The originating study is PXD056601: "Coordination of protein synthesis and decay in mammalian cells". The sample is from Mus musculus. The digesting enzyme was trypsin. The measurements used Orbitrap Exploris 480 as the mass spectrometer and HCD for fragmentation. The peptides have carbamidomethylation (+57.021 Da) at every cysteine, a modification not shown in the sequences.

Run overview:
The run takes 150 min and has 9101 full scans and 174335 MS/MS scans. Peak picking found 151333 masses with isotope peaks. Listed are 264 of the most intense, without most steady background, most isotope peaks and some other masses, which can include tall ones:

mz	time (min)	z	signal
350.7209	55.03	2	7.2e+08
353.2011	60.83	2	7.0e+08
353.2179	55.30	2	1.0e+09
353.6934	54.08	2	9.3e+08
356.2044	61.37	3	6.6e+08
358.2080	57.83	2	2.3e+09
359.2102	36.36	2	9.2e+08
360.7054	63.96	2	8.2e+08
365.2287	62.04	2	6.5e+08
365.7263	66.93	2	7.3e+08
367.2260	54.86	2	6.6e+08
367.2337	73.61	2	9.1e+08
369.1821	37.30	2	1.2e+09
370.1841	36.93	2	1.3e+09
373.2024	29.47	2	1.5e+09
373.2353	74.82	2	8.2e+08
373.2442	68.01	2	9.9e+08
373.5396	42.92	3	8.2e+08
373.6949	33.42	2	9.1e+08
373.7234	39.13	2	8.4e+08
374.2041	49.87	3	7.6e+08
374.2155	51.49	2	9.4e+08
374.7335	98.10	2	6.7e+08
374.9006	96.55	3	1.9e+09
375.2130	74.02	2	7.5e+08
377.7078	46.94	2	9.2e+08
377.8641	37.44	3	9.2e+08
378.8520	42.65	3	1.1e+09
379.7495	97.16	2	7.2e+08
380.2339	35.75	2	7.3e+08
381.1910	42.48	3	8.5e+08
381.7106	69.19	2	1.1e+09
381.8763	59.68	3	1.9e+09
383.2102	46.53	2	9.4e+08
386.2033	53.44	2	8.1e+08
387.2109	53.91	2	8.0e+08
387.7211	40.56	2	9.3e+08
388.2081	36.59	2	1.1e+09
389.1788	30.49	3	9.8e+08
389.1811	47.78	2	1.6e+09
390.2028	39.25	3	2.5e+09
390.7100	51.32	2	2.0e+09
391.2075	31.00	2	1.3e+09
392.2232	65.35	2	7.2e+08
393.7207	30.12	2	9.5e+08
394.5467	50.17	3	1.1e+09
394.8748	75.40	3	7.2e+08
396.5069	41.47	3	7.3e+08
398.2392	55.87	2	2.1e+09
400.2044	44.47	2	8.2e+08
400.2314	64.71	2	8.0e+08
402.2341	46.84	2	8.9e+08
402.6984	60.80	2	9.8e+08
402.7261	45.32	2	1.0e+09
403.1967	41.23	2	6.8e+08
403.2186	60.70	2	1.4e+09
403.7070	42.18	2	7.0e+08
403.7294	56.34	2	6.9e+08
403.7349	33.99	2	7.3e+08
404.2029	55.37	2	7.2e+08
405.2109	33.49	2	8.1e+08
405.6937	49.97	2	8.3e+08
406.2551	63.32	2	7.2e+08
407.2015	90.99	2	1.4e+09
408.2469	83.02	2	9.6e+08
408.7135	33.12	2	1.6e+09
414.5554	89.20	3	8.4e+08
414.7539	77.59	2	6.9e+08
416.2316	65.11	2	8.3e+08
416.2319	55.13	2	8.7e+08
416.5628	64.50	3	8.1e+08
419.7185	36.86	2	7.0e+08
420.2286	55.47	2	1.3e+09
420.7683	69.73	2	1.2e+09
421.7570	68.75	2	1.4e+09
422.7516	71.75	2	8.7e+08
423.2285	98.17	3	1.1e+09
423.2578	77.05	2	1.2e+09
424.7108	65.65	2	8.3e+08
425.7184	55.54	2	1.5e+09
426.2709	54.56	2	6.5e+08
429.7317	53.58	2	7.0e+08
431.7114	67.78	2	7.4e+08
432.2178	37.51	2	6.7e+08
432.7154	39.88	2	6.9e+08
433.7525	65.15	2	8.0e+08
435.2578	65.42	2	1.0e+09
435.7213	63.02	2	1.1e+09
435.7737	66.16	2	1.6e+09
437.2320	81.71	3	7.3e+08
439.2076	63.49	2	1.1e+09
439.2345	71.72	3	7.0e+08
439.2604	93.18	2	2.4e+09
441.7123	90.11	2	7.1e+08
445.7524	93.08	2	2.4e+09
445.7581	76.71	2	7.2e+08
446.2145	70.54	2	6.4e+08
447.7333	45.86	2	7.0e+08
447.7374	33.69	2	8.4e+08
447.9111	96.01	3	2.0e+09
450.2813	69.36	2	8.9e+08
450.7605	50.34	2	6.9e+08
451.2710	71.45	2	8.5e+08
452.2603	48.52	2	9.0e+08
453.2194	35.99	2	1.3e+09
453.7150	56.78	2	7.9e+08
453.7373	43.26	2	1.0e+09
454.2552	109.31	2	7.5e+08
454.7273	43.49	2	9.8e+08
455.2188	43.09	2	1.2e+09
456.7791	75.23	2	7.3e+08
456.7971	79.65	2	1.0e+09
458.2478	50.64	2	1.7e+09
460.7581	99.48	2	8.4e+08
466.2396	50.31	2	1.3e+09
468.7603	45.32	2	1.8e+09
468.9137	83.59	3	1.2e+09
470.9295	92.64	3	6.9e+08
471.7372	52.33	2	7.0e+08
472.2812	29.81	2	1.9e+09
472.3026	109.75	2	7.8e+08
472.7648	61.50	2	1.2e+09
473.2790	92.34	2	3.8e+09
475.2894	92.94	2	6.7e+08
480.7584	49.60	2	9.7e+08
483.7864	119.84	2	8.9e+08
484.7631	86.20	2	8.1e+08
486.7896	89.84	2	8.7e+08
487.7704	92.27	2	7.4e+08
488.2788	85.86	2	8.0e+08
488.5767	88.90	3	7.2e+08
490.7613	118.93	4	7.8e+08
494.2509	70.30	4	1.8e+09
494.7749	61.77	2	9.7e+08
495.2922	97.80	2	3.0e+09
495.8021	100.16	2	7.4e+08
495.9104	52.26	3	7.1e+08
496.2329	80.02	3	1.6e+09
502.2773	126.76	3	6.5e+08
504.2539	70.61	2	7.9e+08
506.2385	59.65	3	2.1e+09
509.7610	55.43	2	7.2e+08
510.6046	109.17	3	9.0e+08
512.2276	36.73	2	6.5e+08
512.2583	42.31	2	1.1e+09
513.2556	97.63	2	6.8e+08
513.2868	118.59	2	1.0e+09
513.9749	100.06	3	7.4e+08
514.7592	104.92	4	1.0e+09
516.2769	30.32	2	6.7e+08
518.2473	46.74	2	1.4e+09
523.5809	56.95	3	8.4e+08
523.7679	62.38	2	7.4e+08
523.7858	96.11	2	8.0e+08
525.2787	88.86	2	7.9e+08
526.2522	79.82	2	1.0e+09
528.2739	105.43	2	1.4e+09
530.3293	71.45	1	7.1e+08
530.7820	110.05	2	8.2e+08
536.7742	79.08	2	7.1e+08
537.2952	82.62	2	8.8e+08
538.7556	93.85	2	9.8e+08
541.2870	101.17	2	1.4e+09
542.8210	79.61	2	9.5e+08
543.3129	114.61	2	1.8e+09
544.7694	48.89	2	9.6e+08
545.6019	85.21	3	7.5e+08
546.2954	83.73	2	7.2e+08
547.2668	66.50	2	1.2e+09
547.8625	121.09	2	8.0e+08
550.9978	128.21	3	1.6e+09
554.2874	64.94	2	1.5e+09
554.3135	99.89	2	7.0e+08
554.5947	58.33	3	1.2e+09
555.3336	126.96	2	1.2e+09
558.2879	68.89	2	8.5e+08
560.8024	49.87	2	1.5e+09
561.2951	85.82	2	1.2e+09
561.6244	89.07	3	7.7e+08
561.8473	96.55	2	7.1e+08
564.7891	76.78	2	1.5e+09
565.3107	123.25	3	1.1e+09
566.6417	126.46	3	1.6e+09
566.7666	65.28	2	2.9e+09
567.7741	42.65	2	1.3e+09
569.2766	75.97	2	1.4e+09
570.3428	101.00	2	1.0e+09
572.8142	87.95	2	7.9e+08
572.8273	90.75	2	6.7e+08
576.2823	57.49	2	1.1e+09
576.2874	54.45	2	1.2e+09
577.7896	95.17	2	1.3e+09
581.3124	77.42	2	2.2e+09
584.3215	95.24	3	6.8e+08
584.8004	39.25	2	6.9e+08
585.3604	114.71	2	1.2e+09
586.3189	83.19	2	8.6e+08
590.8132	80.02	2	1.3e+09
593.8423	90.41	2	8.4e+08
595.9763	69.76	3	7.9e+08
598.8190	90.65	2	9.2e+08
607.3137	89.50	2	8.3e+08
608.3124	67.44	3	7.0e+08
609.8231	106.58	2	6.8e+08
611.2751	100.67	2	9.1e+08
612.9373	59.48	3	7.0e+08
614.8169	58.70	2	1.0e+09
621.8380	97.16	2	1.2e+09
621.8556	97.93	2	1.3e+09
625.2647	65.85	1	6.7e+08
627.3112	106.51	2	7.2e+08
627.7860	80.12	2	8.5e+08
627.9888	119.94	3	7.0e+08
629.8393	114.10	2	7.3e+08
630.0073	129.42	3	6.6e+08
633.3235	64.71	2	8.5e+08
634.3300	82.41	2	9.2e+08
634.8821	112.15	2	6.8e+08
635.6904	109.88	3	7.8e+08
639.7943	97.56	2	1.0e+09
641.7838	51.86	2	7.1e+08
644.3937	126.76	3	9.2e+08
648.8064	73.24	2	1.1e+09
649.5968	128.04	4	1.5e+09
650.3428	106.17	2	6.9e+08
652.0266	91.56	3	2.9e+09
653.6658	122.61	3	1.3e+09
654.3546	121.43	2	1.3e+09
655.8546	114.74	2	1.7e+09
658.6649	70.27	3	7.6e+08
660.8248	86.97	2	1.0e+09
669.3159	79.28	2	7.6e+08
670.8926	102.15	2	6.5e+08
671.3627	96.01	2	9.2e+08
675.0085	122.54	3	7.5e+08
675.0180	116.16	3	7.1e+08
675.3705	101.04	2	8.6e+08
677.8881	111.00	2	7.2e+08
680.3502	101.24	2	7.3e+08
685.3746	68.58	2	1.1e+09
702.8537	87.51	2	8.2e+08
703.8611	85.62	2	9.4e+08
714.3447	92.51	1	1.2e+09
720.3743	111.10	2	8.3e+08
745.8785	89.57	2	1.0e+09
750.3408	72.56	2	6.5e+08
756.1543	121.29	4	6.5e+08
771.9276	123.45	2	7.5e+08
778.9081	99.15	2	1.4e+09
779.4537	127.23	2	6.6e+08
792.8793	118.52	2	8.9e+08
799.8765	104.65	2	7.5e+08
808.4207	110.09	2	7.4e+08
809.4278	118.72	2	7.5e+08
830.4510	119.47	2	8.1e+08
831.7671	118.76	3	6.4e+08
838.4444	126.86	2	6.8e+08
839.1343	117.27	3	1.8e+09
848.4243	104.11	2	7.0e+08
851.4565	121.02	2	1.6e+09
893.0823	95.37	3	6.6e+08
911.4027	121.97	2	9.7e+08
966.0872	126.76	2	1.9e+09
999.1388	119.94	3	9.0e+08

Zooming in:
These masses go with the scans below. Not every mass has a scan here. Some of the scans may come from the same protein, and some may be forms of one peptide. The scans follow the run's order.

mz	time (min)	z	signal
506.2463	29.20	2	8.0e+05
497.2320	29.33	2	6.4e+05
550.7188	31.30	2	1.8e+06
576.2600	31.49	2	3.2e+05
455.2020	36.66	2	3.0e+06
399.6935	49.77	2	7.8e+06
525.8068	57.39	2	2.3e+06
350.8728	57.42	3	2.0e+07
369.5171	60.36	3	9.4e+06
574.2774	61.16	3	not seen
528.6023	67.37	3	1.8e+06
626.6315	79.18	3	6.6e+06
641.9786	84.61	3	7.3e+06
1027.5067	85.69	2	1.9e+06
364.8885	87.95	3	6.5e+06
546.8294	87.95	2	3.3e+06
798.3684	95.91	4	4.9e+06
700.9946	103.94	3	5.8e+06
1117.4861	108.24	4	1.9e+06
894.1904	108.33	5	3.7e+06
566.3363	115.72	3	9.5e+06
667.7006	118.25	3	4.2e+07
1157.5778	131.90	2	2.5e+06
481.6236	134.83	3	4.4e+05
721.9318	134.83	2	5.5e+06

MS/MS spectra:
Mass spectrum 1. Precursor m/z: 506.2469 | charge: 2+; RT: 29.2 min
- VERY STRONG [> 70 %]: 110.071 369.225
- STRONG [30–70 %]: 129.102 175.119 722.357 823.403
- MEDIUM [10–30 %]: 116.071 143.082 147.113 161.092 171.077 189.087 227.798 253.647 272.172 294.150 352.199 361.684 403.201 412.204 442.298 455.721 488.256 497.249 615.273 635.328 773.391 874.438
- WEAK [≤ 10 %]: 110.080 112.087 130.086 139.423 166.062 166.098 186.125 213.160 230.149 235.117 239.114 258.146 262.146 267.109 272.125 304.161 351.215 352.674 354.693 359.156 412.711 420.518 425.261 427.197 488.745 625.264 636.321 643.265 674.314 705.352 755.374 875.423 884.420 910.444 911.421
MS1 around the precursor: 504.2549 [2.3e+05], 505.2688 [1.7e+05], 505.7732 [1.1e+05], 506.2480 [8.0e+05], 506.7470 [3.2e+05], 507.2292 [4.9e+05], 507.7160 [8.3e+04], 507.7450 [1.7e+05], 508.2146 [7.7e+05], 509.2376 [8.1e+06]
Annotation: y1 = 175.119, y2 = 272.172, y3 = 369.225, y4²⁺ = 253.647, y5 = 635.328, y6 = 722.357, y6²⁺ = 361.684, y7 = 823.403, y7²⁺ = 412.204, y8 = 910.444, y8²⁺ = 455.721, b2 = 189.087, b6 = 643.265, y3-H2O = 351.215, y3-NH3 = 352.199, y6-H2O²⁺ = 352.674, y7-H2O²⁺ = 403.201, b2-H2O = 171.077, b3-H2O = 272.125, b4-H2O = 359.156, b6-H2O = 625.264, a2 = 161.092, a6 = 615.273, p-H2O²⁺ = 497.249, int. EH-CO = 239.114, int. EH = 267.109, immonium H = 110.071, immonium R-NH3 = 112.087
Best hit: TSTSEHPPR [almost certain]
From: Nucleolus and neural progenitor protein (Nepro, Q8R2U2)

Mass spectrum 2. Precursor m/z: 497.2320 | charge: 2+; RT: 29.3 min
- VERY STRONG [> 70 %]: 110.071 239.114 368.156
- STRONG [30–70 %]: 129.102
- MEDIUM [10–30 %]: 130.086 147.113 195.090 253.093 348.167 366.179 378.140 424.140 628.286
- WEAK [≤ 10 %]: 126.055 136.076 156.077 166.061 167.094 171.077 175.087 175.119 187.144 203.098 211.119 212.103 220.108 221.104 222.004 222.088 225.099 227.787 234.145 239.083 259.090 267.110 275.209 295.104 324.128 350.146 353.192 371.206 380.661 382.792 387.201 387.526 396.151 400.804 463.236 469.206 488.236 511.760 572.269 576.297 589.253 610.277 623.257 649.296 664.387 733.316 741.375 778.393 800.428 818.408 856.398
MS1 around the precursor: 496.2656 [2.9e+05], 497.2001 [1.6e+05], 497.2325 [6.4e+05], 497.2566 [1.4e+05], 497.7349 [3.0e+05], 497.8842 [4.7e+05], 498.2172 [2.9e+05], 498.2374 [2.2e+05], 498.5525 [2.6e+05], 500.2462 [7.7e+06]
Annotation: y1 = 147.113, y2 = 234.145, y3 = 371.206, y5 = 628.286, y6 = 741.375, y7 = 856.398, b2 = 253.093, b3 = 366.179, b4 = 463.236, b5 = 623.257, b6²⁺ = 380.661, y1-H2O = 129.102, y1-NH3 = 130.086, y3-H2O = 353.192, y5-H2O = 610.277, b3-H2O = 348.167, a2 = 225.099, p-H2O²⁺ = 488.236, immonium H = 110.071
Best hit: HDIPCHSK [almost certain]
From: Transcription initiation factor TFIID subunit 2 (Taf2, Q8C176)

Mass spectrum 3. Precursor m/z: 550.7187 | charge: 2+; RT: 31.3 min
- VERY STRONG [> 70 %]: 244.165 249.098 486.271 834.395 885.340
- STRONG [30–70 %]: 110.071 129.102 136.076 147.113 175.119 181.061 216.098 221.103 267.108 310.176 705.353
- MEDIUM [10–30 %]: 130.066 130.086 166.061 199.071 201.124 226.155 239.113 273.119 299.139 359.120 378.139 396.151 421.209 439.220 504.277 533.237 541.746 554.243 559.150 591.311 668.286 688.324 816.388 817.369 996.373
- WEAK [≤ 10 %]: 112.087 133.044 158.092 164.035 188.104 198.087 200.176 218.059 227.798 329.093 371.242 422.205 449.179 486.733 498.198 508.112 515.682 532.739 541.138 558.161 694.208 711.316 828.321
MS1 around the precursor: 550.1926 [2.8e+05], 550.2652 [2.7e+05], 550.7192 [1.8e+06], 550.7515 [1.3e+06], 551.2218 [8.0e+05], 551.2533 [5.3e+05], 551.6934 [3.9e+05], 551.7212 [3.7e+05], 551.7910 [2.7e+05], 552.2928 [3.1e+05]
Annotation: y1 = 147.113, y2 = 310.176, y3 = 439.220, y4 = 554.243, y5 = 668.286, y6 = 828.321, y7 = 885.340, b2 = 216.098, b3 = 273.119, y1-H2O = 129.102, y1-NH3 = 130.086, y3-H2O = 421.209, y8-NH3 = 996.373, y8-H2O²⁺ = 498.198, b2-H2O = 198.087, b2-NH3 = 199.071, a2 = 188.104, int. NDE = 359.120, immonium C(cam) = 133.044, immonium Y = 136.076
Best hit: SQGCNDEYK [almost certain]
From: N-alpha-acetyltransferase 25, NatB auxiliary subunit (Naa25, Q8BWZ3)

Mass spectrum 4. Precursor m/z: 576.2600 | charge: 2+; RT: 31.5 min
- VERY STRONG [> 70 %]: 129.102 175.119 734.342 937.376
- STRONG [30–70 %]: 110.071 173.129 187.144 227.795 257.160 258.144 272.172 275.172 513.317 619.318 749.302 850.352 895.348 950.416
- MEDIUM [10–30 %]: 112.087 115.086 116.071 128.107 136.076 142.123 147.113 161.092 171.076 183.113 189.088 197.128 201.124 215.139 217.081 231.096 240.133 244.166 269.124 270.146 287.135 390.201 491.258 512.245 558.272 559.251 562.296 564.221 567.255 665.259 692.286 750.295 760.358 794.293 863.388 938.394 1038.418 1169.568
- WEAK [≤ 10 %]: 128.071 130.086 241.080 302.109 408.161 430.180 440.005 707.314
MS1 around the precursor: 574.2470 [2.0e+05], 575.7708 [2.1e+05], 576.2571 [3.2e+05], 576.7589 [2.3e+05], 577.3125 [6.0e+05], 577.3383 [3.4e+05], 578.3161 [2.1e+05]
Annotation: y1 = 175.119, y4 = 564.221, y5 = 692.286, y6 = 749.302, y7 = 850.352, y8 = 937.376, y9 = 1038.418, b2 = 215.139, b2-H2O = 197.128, a2 = 187.144, p-H2O²⁺ = 567.255, int. TGQ-H2O = 269.124, int. TGQ = 287.135, immonium R-NH3 = 112.087
Best hit: LTSTGQCNDR [almost certain]
From: Fibrillin-1 (Fbn1, Q61554)

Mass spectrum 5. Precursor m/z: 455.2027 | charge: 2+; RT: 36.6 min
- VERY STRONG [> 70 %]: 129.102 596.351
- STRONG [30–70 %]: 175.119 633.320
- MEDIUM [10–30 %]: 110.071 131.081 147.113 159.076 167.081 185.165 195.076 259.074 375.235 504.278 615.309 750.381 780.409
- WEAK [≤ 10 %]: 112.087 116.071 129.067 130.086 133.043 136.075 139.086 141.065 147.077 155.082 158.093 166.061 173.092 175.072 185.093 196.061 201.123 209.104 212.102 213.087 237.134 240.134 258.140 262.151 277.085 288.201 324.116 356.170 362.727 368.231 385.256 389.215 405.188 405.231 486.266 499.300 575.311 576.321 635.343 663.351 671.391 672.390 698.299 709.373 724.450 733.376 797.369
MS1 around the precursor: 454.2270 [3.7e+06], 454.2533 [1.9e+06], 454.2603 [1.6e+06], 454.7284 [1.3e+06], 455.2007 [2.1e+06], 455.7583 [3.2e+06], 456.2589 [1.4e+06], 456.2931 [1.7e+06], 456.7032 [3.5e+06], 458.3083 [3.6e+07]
Annotation: y1 = 175.119, y2 = 288.201, y3 = 375.235, y4 = 504.278, y5 = 633.320, b2 = 277.085, y1-NH3 = 158.093, y4-H2O = 486.266, y5-H2O = 615.309, b2-CH4SO = 213.087, b2-H2O = 259.074, immonium R-NH3 = 112.087
Best hit: EM(+15.99)EESIR [almost certain]
From: Glucosidase 2 subunit beta (Prkcsh, O08795)

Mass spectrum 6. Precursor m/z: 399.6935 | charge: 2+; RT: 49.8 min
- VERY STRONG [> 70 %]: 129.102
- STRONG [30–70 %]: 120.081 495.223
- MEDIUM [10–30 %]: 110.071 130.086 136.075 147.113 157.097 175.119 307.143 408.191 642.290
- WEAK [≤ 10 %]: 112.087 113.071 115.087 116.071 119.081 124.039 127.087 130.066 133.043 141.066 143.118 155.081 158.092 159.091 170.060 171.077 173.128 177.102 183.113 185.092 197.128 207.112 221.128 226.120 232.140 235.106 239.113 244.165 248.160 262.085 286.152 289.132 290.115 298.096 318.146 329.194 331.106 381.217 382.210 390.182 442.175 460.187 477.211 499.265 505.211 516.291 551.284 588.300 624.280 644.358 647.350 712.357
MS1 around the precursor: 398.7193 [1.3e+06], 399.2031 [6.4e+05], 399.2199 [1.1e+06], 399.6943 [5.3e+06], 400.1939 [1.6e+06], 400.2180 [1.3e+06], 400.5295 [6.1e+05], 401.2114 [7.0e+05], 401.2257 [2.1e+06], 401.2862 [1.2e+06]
Annotation: y1 = 147.113, y2 = 307.143, y3 = 408.191, y4 = 495.223, y5 = 642.290, b2 = 157.097, y1-NH3 = 130.086, y2-H2O = 289.132, y2-NH3 = 290.115, y3-H2O = 390.182, y4-H2O = 477.211, y4-H2O²⁺ = 239.113, y5-H2O = 624.280, b3-H2O = 286.152, a2 = 129.102, int. FS-CO = 207.112, int. FS = 235.106, int. TC = 262.085, immonium F = 120.081, immonium C(cam) = 133.043
Best hit: GVFSTCK [highly likely]
From: N-alpha-acetyltransferase 25, NatB auxiliary subunit (Naa25, Q8BWZ3)

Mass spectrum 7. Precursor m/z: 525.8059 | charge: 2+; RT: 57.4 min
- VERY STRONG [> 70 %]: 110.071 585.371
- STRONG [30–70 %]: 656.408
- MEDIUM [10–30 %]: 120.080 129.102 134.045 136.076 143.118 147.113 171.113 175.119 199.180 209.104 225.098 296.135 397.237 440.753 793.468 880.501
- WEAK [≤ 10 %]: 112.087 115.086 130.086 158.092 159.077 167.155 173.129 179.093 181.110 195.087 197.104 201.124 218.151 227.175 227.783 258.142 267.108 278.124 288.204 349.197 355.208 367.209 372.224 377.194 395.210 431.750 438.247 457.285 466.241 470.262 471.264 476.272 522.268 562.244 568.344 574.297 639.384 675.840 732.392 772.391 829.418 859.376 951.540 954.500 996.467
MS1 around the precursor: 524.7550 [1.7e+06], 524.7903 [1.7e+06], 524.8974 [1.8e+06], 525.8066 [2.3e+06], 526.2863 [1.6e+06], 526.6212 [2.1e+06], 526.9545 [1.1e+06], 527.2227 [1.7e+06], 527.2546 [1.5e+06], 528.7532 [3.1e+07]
Annotation: y1 = 175.119, y2 = 288.204, y5 = 585.371, y6 = 656.408, y7 = 793.468, y7²⁺ = 397.237, y8 = 880.501, y8²⁺ = 440.753, y9 = 951.540, y9²⁺ = 476.272, b2 = 171.113, b3 = 258.142, b5 = 466.241, y1-NH3 = 158.092, y5-NH3 = 568.344, y6-NH3 = 639.384, y8-H2O²⁺ = 431.750, b4-H2O = 377.194, a2 = 143.118, a5 = 438.247, int. AS = 159.077, int. SL-CO = 173.129, int. HA-CO = 181.110, int. SH-CO = 197.104, int. LL-CO = 199.180, int. SL = 201.124, int. HA = 209.104, int. SH = 225.098, int. LL = 227.175, int. ASH-H2O = 278.124, int. ASH = 296.135, immonium H = 110.071, immonium R-NH3 = 112.087
Best hit: VASHAPSLLR [almost certain]
From: BH3-interacting domain death agonist (Bid, P70444)

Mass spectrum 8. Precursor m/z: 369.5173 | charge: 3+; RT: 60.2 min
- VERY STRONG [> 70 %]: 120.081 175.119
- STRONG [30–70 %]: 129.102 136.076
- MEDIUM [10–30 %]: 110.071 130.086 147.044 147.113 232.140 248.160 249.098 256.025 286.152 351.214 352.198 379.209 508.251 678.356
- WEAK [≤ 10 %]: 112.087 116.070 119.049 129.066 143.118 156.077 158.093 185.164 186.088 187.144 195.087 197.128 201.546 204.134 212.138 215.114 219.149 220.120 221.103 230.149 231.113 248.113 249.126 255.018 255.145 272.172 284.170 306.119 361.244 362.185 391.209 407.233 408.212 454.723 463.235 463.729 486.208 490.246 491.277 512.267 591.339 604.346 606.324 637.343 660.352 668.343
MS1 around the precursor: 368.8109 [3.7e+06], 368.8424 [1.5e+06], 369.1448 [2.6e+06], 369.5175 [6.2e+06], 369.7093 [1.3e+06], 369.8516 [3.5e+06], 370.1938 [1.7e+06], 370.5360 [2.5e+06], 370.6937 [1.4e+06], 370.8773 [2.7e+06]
Annotation: y1 = 175.119, y2 = 232.140, y3 = 379.209, y4 = 508.251, y6 = 678.356, y7²⁺ = 408.212, b4 = 486.208, y1-NH3 = 158.093, y2-NH3 = 215.114, y3-NH3 = 362.185, y6-H2O = 660.352, y8-H2O²⁺ = 463.235, y8-NH3²⁺ = 463.729, int. HG = 195.087, immonium H = 110.071, immonium R-NH3 = 112.087, immonium F = 120.081, immonium Y = 136.076
Best hit: YQHGLEFGR [almost certain]
From: N-alpha-acetyltransferase 25, NatB auxiliary subunit (Naa25, Q8BWZ3)

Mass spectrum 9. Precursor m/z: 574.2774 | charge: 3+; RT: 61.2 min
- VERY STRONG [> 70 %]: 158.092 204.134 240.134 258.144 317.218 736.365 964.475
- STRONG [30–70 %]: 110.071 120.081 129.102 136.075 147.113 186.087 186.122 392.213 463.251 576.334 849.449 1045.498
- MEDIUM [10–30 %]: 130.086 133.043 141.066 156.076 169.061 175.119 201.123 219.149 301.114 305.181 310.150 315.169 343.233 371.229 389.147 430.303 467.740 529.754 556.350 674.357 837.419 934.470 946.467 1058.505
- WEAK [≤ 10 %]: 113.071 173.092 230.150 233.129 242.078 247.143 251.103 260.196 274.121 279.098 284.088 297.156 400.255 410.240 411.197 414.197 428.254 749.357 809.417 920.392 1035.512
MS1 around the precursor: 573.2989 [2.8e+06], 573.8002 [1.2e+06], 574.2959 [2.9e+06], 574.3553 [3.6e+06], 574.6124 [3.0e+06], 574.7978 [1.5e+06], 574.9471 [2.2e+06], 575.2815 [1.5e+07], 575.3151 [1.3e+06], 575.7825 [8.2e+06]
Annotation: nothing assigned
Best hit: not identified

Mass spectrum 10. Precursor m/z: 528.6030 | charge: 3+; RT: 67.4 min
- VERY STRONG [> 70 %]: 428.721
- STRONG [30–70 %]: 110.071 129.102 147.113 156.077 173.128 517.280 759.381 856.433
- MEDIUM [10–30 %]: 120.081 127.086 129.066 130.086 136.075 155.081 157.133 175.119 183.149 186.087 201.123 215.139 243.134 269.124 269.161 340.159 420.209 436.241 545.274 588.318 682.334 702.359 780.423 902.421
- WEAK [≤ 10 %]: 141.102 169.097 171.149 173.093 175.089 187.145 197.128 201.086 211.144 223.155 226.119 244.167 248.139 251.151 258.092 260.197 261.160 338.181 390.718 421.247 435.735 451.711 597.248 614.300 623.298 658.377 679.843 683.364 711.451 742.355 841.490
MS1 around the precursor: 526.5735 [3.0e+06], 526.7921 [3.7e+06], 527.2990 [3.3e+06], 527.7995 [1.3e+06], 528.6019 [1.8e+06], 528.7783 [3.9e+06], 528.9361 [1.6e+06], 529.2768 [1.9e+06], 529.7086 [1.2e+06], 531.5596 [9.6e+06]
Annotation: y1 = 175.119, y5 = 545.274, y6 = 682.334, y8 = 902.421, y8²⁺ = 451.711, y11²⁺ = 623.298, y12²⁺ = 679.843, b2 = 129.066, b3 = 226.119, y11-H2O²⁺ = 614.300, immonium H = 110.071, immonium Y = 136.075
Best hit: GAPIETLGYHNAANR [almost certain]
From: Regulation of nuclear pre-mRNA domain-containing protein 2 (Rprd2, Q6NXI6)

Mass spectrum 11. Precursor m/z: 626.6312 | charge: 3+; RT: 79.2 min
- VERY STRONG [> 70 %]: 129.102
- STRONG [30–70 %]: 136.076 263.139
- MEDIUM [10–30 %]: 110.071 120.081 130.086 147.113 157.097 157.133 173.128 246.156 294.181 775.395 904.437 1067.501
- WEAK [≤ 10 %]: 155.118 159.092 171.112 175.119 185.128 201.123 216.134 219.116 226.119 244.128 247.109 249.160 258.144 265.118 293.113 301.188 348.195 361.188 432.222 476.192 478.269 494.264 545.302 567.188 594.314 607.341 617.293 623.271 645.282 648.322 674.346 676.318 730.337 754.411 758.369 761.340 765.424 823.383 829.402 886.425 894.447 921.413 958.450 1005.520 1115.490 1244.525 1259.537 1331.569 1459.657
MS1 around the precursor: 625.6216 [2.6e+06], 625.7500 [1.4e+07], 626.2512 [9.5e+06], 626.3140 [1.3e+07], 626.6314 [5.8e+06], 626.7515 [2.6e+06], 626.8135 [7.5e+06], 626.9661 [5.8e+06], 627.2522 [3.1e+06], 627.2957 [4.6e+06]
Annotation: y2 = 263.139, y4 = 478.269, y12²⁺ = 761.340, b2 = 157.097, b3 = 244.128, b3-H2O = 226.119, a2 = 129.102, a3 = 216.134, int. SL-CO = 173.128, int. SL = 201.123, int. YE-CO = 265.118, int. YE = 293.113, immonium H = 110.071, immonium F = 120.081, immonium Y = 136.076
Best hit: GVSLSNHHFYEESKPF [about even]
From: Glucosidase 2 subunit beta (Prkcsh, O08795), if the peptide is right

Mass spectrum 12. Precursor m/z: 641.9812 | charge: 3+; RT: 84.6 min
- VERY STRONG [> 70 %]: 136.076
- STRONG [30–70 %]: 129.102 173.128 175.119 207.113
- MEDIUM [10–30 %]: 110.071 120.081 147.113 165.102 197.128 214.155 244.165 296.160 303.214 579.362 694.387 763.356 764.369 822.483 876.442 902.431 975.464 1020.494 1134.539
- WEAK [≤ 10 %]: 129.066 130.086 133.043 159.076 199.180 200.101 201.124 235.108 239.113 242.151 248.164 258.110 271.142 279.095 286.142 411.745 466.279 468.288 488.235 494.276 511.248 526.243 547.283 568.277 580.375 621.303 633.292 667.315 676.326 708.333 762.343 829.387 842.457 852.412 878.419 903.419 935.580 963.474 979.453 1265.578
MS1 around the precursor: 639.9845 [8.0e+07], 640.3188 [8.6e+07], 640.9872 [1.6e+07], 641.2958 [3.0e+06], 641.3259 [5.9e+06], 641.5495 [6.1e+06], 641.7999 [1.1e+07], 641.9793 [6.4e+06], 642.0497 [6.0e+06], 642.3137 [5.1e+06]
Annotation: y1 = 175.119, y2 = 303.214, y4 = 547.283, y5 = 676.326, y6 = 763.356, y7 = 876.442, y8 = 963.474, y9 = 1020.494, y10 = 1134.539, y11 = 1265.578, y11²⁺ = 633.292, b2 = 242.151, y13-NH3²⁺ = 762.343, b3-NH3 = 296.160, b5-H2O = 494.276, a2 = 214.155, int. AAQ = 271.142, immonium F = 120.081
Best hit: QLAAQFMNGSLSEEDKR [almost certain]
From: BH3-interacting domain death agonist (Bid, P70444)
Further peaks fit a co-eluting peptide: AYDATTHFETTCDDIKDIYKR/4 at m/z 641.55, with b2 = 235.108, y3 = 466.279, y4 = 579.362, y5 = 694.387, y6 = 822.483

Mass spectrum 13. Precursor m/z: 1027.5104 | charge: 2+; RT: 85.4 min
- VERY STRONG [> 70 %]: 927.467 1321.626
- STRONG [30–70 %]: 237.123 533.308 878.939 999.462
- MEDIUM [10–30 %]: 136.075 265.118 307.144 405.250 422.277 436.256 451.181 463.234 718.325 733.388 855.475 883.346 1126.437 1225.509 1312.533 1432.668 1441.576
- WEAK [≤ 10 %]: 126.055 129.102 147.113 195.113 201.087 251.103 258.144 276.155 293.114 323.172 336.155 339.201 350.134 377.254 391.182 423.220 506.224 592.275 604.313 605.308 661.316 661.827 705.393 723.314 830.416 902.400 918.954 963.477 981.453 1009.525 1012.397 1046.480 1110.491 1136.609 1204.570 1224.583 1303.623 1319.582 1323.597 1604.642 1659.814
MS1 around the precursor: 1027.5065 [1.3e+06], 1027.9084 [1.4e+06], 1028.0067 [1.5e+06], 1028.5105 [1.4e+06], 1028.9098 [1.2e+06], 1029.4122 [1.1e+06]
Annotation: y1 = 147.113, y2 = 276.155, y3 = 391.182, y6 = 718.325, y9 = 999.462, y11 = 1224.583, y12 = 1321.626, y12²⁺ = 661.316, y15 = 1659.814, y15²⁺ = 830.416, y16²⁺ = 878.939, y17²⁺ = 927.467, b2 = 201.087, b7 = 733.388, y1-H2O = 129.102, y2-H2O = 258.144, y9-H2O = 981.453, y10-NH3 = 1110.491, y12-H2O = 1303.623, y13-NH3 = 1432.668, y17-NH3²⁺ = 918.954, a7 = 705.393, int. PP = 195.113, int. QPP = 323.172, int. PLQ = 339.201, int. PPPL = 405.250, int. PPLQ = 436.256, int. PPPLQ = 533.308
Best hit: EAPPPLQPPQPPSPTEDEK [almost certain]
From: Glucosidase 2 subunit beta (Prkcsh, O08795)
Further peaks fit a co-eluting peptide: TYADYESVNECMEGVCK/2 at m/z 1027.91, with b2 = 265.118, y2 = 307.144, b3 = 336.155, b4 = 451.181, y4 = 463.234, y5 = 592.275, y6 = 723.314, y7 = 883.346, y9 = 1126.437, y11 = 1312.533, y12 = 1441.576, y13 = 1604.642

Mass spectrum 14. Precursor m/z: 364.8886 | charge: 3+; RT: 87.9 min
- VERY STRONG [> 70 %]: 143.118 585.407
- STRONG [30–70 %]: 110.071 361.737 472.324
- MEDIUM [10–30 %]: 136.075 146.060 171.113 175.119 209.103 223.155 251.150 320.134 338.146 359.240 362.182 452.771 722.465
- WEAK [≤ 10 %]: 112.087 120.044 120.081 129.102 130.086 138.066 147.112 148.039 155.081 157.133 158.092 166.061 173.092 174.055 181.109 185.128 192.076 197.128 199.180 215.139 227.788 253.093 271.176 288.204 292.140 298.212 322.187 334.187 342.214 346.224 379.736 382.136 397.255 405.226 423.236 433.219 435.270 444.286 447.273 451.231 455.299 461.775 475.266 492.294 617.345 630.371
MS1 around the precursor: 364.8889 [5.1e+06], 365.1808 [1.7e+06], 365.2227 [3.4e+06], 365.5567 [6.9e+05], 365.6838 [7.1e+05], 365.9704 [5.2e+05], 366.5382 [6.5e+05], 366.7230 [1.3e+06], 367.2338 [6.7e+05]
Annotation: y1 = 175.119, y2 = 288.204, y3 = 359.240, y4 = 472.324, y5 = 585.407, y6 = 722.465, y6²⁺ = 361.737, y7²⁺ = 397.255, y8²⁺ = 461.775, b2 = 171.113, y1-NH3 = 158.092, y2-NH3 = 271.176, y3-NH3 = 342.214, y4-NH3 = 455.299, y8-H2O²⁺ = 452.771, a2 = 143.118, int. IA-CO = 157.133, int. AH-CO = 181.109, int. IA = 185.128, int. AH = 209.103, int. HL-CO = 223.155, int. HL = 251.150, int. LIA = 298.212, int. EAH-H2O = 320.134, int. AHL = 322.187, int. EAH = 338.146, int. AHLI = 435.270, int. LEAH = 451.231, immonium H = 110.071, immonium R-NH3 = 112.087
Best hit: GLEAHLIALR [almost certain]
From: N-alpha-acetyltransferase 25, NatB auxiliary subunit (Naa25, Q8BWZ3)

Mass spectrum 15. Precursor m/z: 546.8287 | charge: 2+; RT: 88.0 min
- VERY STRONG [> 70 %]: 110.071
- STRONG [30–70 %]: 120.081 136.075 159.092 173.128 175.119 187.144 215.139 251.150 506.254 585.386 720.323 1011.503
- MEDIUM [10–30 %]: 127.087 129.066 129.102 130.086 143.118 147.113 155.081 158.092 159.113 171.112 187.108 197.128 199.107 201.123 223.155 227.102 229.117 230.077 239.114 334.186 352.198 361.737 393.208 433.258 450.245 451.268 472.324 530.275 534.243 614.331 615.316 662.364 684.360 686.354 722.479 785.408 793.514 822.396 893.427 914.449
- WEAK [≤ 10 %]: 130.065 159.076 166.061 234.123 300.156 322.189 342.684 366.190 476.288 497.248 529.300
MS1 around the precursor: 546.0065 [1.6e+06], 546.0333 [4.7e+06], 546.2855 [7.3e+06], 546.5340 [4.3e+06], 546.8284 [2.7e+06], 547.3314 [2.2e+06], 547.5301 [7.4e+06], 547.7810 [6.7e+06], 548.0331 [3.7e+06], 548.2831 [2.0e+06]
The same neutral mass as scan 14, at another charge and at about the same time. Recurring here: that scan's b2, y1, y4 and y6²⁺.
Annotation: y1 = 175.119, y4 = 472.324, y6²⁺ = 361.737, b2 = 171.112, b3 = 300.156, y1-NH3 = 158.092, a2 = 143.118, immonium H = 110.071
Best hit: GLEAHLIALR [almost certain]
From: N-alpha-acetyltransferase 25, NatB auxiliary subunit (Naa25, Q8BWZ3)
Further peaks fit a co-eluting peptide: LHTVYQSVELPETHQMLR/4 at m/z 546.03, with b2 = 251.150, b3 = 352.198, b4 = 451.268, b5 = 614.331, y5 = 684.360, y6 = 785.408, y7 = 914.449, y8 = 1011.503

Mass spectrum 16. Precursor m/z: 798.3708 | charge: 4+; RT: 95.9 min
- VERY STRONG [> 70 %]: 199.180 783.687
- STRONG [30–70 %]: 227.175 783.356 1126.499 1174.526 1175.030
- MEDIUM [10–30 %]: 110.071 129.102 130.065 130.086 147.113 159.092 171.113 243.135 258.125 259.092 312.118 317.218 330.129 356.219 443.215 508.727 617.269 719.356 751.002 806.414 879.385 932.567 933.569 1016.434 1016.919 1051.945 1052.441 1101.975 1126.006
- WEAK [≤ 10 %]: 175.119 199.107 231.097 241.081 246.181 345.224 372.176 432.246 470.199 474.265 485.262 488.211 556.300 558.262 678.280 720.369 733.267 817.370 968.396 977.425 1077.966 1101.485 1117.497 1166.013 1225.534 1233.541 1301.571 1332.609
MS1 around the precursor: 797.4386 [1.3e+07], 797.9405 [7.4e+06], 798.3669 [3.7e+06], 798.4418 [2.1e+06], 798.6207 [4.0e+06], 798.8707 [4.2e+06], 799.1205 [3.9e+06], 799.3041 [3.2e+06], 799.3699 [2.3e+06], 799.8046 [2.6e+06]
Annotation: y1 = 147.113, y2 = 246.181, y3 = 317.218, y4 = 432.246, y7 = 719.356, y8 = 879.385, y9 = 1016.434, y9²⁺ = 508.727, y10²⁺ = 558.262, y12 = 1301.571, y18²⁺ = 977.425, y21²⁺ = 1126.006, y21³⁺ = 751.002, y22²⁺ = 1174.526, y22³⁺ = 783.356, b2 = 227.175, b3 = 356.219, b4 = 485.262, b5 = 556.300, y1-H2O = 129.102, y1-NH3 = 130.086, y21-NH3²⁺ = 1117.497, y22-NH3²⁺ = 1166.013, a2 = 199.180, int. AV = 171.113, int. TP = 199.107, int. EE-CO = 231.097, int. EE-H2O = 241.081, int. IE = 243.135, int. AW = 258.125, int. EE = 259.092, int. EEA-H2O = 312.118, int. EEA = 330.129, int. IEE = 372.176, int. IEEA = 443.215, int. EAWT = 488.211, immonium H = 110.071, immonium W = 159.092, y22³⁺+i = 783.687, y21²⁺+i = 1126.499, y22²⁺+i = 1175.030
Best hit: LIEEAWTPPAEGEHSLEGEVHCSAEDAVK [almost certain]
From: N-alpha-acetyltransferase 25, NatB auxiliary subunit (Naa25, Q8BWZ3)

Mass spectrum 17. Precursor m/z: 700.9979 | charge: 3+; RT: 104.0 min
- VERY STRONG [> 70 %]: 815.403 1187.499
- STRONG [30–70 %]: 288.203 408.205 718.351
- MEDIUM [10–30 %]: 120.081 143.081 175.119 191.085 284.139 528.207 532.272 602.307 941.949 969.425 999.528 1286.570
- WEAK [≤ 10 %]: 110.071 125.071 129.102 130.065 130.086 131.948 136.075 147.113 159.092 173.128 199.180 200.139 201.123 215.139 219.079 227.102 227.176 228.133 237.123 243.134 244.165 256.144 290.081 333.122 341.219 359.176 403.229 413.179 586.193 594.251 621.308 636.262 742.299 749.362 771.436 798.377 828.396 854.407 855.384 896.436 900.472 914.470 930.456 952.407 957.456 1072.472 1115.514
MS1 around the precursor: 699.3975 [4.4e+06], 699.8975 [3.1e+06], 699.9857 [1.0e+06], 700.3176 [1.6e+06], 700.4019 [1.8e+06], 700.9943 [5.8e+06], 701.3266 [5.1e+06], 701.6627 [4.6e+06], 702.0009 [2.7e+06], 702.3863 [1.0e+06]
Annotation: y1 = 175.119, y2 = 288.203, y3 = 403.229, y4 = 532.272, y5 = 718.351, y6 = 815.403, y6²⁺ = 408.205, y7 = 914.470, y15²⁺ = 941.949, b2 = 219.079, b3 = 333.122, b5 = 602.307, b7 = 828.396, b9 = 1072.472, b10 = 1187.499, b10²⁺ = 594.251, b11 = 1286.570, y6-NH3 = 798.377, a2 = 191.085, int. NL-CO = 200.139, int. PE = 227.102, int. NL = 228.133, int. PW-CO = 256.144, int. PW = 284.139, int. MNL = 359.176, int. PWE = 413.179, int. PWED = 528.207, immonium W = 159.092
Best hit: SMNLRPEEDDVPWEDLR [highly likely]
From: N-alpha-acetyltransferase 25, NatB auxiliary subunit (Naa25, Q8BWZ3)

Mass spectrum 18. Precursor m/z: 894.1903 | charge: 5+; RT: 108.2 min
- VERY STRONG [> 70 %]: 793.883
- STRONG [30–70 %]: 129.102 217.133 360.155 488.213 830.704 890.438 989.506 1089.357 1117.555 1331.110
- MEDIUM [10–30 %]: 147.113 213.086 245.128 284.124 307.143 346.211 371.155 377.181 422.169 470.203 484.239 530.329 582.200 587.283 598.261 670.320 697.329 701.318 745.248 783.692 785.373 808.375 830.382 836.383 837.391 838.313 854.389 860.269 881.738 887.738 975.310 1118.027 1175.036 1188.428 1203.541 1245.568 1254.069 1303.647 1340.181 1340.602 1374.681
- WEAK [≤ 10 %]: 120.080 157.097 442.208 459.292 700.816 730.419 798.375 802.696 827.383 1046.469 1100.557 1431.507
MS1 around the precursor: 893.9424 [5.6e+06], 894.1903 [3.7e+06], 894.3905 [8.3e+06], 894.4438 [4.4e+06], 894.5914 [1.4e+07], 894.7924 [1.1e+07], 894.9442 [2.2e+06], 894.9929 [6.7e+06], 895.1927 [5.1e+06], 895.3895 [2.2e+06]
Annotation: y1 = 147.113, y2 = 307.143, y3 = 422.169, y4 = 582.200, y7 = 975.310, y8 = 1089.357, y9 = 1188.428, y11 = 1431.507, y13²⁺ = 838.313, b2 = 157.097, b12²⁺ = 700.816, b14²⁺ = 808.375, b20²⁺ = 1175.036, b20³⁺ = 783.692, b21²⁺ = 1203.541, b21³⁺ = 802.696, b22²⁺ = 1254.069, b22³⁺ = 836.383, b24-H2O²⁺ = 1331.110, a2 = 129.102, int. PFD = 360.155, int. PFDQ = 488.213, int. PFDQV = 587.283, immonium F = 120.080, b12²⁺+i = 701.318
Best hit: GVSLSNHHFYEESKPFTCLDGTATIPFDQVNDDYCDCK [highly likely]
From: Glucosidase 2 subunit beta (Prkcsh, O08795)
Further peaks fit a co-eluting peptide: ISPDAWQVCAEALAQK/2 at m/z 893.94, with y4 = 459.292, b5 = 484.239, y5 = 530.329, b6 = 670.320, b7 = 798.375, y8 = 890.438, y9 = 989.506, y11 = 1303.647, y12 = 1374.681

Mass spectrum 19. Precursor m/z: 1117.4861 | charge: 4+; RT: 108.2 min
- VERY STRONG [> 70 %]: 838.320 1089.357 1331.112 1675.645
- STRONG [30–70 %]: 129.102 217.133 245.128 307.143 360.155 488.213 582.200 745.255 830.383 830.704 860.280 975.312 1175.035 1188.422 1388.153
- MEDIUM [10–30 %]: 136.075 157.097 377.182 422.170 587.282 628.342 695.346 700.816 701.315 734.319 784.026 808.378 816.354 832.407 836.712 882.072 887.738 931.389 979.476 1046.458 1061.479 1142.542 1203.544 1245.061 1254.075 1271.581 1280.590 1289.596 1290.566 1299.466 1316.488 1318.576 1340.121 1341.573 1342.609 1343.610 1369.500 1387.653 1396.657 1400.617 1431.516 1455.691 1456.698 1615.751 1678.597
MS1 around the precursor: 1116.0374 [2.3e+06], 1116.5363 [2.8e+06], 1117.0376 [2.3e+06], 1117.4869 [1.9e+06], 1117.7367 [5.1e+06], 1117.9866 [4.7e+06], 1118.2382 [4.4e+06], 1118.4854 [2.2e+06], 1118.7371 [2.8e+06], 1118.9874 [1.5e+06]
The same neutral mass as scan 18, at another charge and at about the same time. The peaks in common include that scan's y2, y3, y4, y7, y8, y9, y11 and y13²⁺.
Annotation: y2 = 307.143, y3 = 422.170, y4 = 582.200, y5 = 745.255, y7 = 975.312, y8 = 1089.357, y9 = 1188.422, y10 = 1316.488, y11 = 1431.516, y13 = 1675.645, y13²⁺ = 838.320, b2 = 157.097, b7 = 695.346, b8 = 832.407, b9 = 979.476, b10 = 1142.542, b11 = 1271.581, b12 = 1400.617, b12²⁺ = 700.816, b14 = 1615.751, b14²⁺ = 808.378, b20²⁺ = 1175.035, b21²⁺ = 1203.544, b22²⁺ = 1254.075, b23²⁺ = 1289.596, b24²⁺ = 1340.121, b25²⁺ = 1396.657, y10-NH3 = 1299.466, b22-H2O²⁺ = 1245.061, b23-H2O²⁺ = 1280.590, b24-H2O²⁺ = 1331.112, b25-H2O²⁺ = 1387.653, b25-NH3²⁺ = 1388.153, a2 = 129.102, int. PF-CO = 217.133, int. PF = 245.128, int. PFD = 360.155, int. PFDQ = 488.213, int. PFDQV = 587.282, int. PFTCLD = 734.319, immonium Y = 136.075
Best hit: GVSLSNHHFYEESKPFTCLDGTATIPFDQVNDDYCDCK [almost certain]
From: Glucosidase 2 subunit beta (Prkcsh, O08795)

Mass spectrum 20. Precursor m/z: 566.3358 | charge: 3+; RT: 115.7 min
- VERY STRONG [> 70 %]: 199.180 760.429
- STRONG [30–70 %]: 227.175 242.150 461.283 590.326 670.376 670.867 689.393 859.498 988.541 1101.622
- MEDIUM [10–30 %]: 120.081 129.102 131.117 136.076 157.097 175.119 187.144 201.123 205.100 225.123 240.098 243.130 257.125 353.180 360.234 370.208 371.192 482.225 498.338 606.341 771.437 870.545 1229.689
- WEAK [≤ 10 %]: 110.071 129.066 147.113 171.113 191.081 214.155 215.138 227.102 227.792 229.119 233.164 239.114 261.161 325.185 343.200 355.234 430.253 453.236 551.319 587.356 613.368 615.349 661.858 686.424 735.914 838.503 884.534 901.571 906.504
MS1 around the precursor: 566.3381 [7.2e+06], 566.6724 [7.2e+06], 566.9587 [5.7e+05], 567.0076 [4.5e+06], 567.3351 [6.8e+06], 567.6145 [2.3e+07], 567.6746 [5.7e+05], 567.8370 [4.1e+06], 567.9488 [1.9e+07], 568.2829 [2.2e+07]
Annotation: y1 = 175.119, y3 = 360.234, y4 = 461.283, y5 = 590.326, y6 = 689.393, y7 = 760.429, y8 = 859.498, y8²⁺ = 430.253, y9 = 988.541, y10 = 1101.622, y10²⁺ = 551.319, y11 = 1229.689, y11²⁺ = 615.349, y13²⁺ = 735.914, b2 = 227.175, b7 = 838.503, y11-H2O²⁺ = 606.341, y12-H2O²⁺ = 670.376, y12-NH3²⁺ = 670.867, a2 = 199.180, int. VA = 171.113, int. EV-CO = 201.123, int. LQ-CO = 214.155, int. EV = 229.119, int. LQ = 242.150, int. QQ = 257.125, int. QLE-H2O = 353.180, int. LLQ = 355.234, int. LQQ = 370.208, int. QLE = 371.192
Best hit: LLLQQLEVAVETGKR [almost certain]
From: N-alpha-acetyltransferase 25, NatB auxiliary subunit (Naa25, Q8BWZ3)
Further peaks fit a co-eluting peptide: TIQTIQGAITGDILPR/3 at m/z 566.33, with b2 = 215.138, b3 = 343.200, y4 = 498.338, y5 = 613.368, y7 = 771.437

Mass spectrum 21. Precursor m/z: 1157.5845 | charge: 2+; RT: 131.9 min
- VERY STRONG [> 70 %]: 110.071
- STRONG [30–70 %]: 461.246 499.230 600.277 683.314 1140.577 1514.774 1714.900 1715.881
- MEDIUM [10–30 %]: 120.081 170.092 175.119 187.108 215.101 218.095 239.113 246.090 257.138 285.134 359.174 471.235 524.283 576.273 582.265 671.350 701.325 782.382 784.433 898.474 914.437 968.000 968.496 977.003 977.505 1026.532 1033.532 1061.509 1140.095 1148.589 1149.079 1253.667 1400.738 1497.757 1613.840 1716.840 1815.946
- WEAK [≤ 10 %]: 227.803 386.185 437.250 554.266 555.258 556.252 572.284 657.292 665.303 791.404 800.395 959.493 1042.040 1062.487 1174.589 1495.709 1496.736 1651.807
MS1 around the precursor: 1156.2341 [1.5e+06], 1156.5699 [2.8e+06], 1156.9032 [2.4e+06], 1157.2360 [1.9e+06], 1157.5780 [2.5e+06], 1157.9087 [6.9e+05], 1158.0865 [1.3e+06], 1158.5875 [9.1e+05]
Annotation: y1 = 175.119, y3 = 437.250, y4 = 524.283, y5 = 671.350, y6 = 784.433, y7 = 898.474, y8 = 1026.532, y9 = 1140.577, y10 = 1253.667, y11 = 1400.738, y12 = 1514.774, y13 = 1613.840, y14 = 1714.900, y15 = 1815.946, y16²⁺ = 977.003, b2 = 215.101, b4 = 499.230, b5 = 600.277, b6 = 701.325, b7 = 800.395, b8 = 914.437, b9 = 1061.509, b10 = 1174.589, y12-NH3 = 1497.757, y16-H2O²⁺ = 968.000, y16-NH3²⁺ = 968.496, b5-H2O = 582.265, b6-H2O = 683.314, b7-H2O = 782.382, a2 = 187.108, a4 = 471.235, a5 = 572.284, p-H2O²⁺ = 1148.589, p-NH3²⁺ = 1149.079, int. HT = 239.113, int. FH-CO = 257.138, int. FH = 285.134, int. FHT = 386.185, immonium H = 110.071, immonium F = 120.081, y16²⁺+i = 977.505
Best hit: DVFHTTVNFINQNLFSYVR [almost certain]
From: BH3-interacting domain death agonist (Bid, P70444)

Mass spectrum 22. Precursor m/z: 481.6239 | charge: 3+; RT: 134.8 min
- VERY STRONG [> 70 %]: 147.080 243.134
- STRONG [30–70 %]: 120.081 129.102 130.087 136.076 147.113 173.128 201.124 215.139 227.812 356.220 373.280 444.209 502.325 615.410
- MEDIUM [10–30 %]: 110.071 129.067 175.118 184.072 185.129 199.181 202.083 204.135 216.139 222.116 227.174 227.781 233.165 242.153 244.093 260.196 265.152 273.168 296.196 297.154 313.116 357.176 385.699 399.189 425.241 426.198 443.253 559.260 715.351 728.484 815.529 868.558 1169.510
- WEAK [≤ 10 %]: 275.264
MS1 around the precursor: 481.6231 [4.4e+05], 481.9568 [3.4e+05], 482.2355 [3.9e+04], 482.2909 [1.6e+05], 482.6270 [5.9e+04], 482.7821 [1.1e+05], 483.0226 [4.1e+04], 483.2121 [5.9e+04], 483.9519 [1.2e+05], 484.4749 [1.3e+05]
Annotation: y1 = 147.113, y2 = 260.196, y3 = 373.280, y4 = 502.325, y5 = 615.410, y6 = 728.484, y7 = 815.529, b2 = 243.134, b3 = 357.176, b4 = 444.209, y1-H2O = 129.102, y1-NH3 = 130.087, y8-H2O = 868.558, b4-H2O = 426.198, a2 = 215.139, int. LLE = 356.220, int. SLLE = 443.253, a2+i = 216.139
Best hit: IENSLASLLELLK [highly likely]
From: N-alpha-acetyltransferase 25, NatB auxiliary subunit (Naa25, Q8BWZ3)

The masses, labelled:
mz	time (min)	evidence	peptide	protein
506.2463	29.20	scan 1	TSTSEHPPR	Nepro
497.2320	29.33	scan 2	HDIPCHSK	Taf2
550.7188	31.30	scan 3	SQGCNDEYK	Naa25
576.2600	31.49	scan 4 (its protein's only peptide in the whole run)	LTSTGQCNDR	Fbn1 (rests on one peptide)
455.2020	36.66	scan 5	EM(+15.99)EESIR	Prkcsh
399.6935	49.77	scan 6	GVFSTCK	Naa25
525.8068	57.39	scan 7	VASHAPSLLR	Bid
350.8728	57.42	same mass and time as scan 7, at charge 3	VASHAPSLLR	Bid
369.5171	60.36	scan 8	YQHGLEFGR	Naa25
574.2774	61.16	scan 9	unknown	-
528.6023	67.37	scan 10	GAPIETLGYHNAANR	Rprd2
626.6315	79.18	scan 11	GVSLSNHHFYEESKPF (uncertain)	Prkcsh, if the peptide is right
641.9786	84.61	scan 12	QLAAQFMNGSLSEEDKR	Bid
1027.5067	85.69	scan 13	EAPPPLQPPQPPSPTEDEK	Prkcsh
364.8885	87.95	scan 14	GLEAHLIALR	Naa25
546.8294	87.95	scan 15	GLEAHLIALR	Naa25
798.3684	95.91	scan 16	LIEEAWTPPAEGEHSLEGEVHCSAEDAVK	Naa25
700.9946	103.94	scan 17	SMNLRPEEDDVPWEDLR	Naa25
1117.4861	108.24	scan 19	GVSLSNHHFYEESKPFTCLDGTATIPFDQVNDDYCDCK	Prkcsh
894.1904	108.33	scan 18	GVSLSNHHFYEESKPFTCLDGTATIPFDQVNDDYCDCK	Prkcsh
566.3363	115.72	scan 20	LLLQQLEVAVETGKR	Naa25
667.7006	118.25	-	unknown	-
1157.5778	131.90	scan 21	DVFHTTVNFINQNLFSYVR	Bid
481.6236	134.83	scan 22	IENSLASLLELLK	Naa25
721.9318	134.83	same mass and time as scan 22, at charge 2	IENSLASLLELLK	Naa25

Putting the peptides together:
- Scans 3, 6, 8, 14, 15, 16, 17, 20 and 22: 8 peptides of N-alpha-acetyltransferase 25, NatB auxiliary subunit (Naa25, Q8BWZ3). These scans cover residues 276-304, 336-344, 446-454, 637-653, 729-743, 801-820 and 910-919 of its 972 residues.
- Scans 5, 13, 18 and 19: 3 peptides of Glucosidase 2 subunit beta (Prkcsh, O08795). These scans cover residues 22-59, 330-348 and 379-385 of its 521 residues. Scan 11 may belong here too.
- Scans 7, 12 and 21: 3 peptides of BH3-interacting domain death agonist (Bid, P70444). These scans cover residues 108-124 and 159-187 of its 195 residues.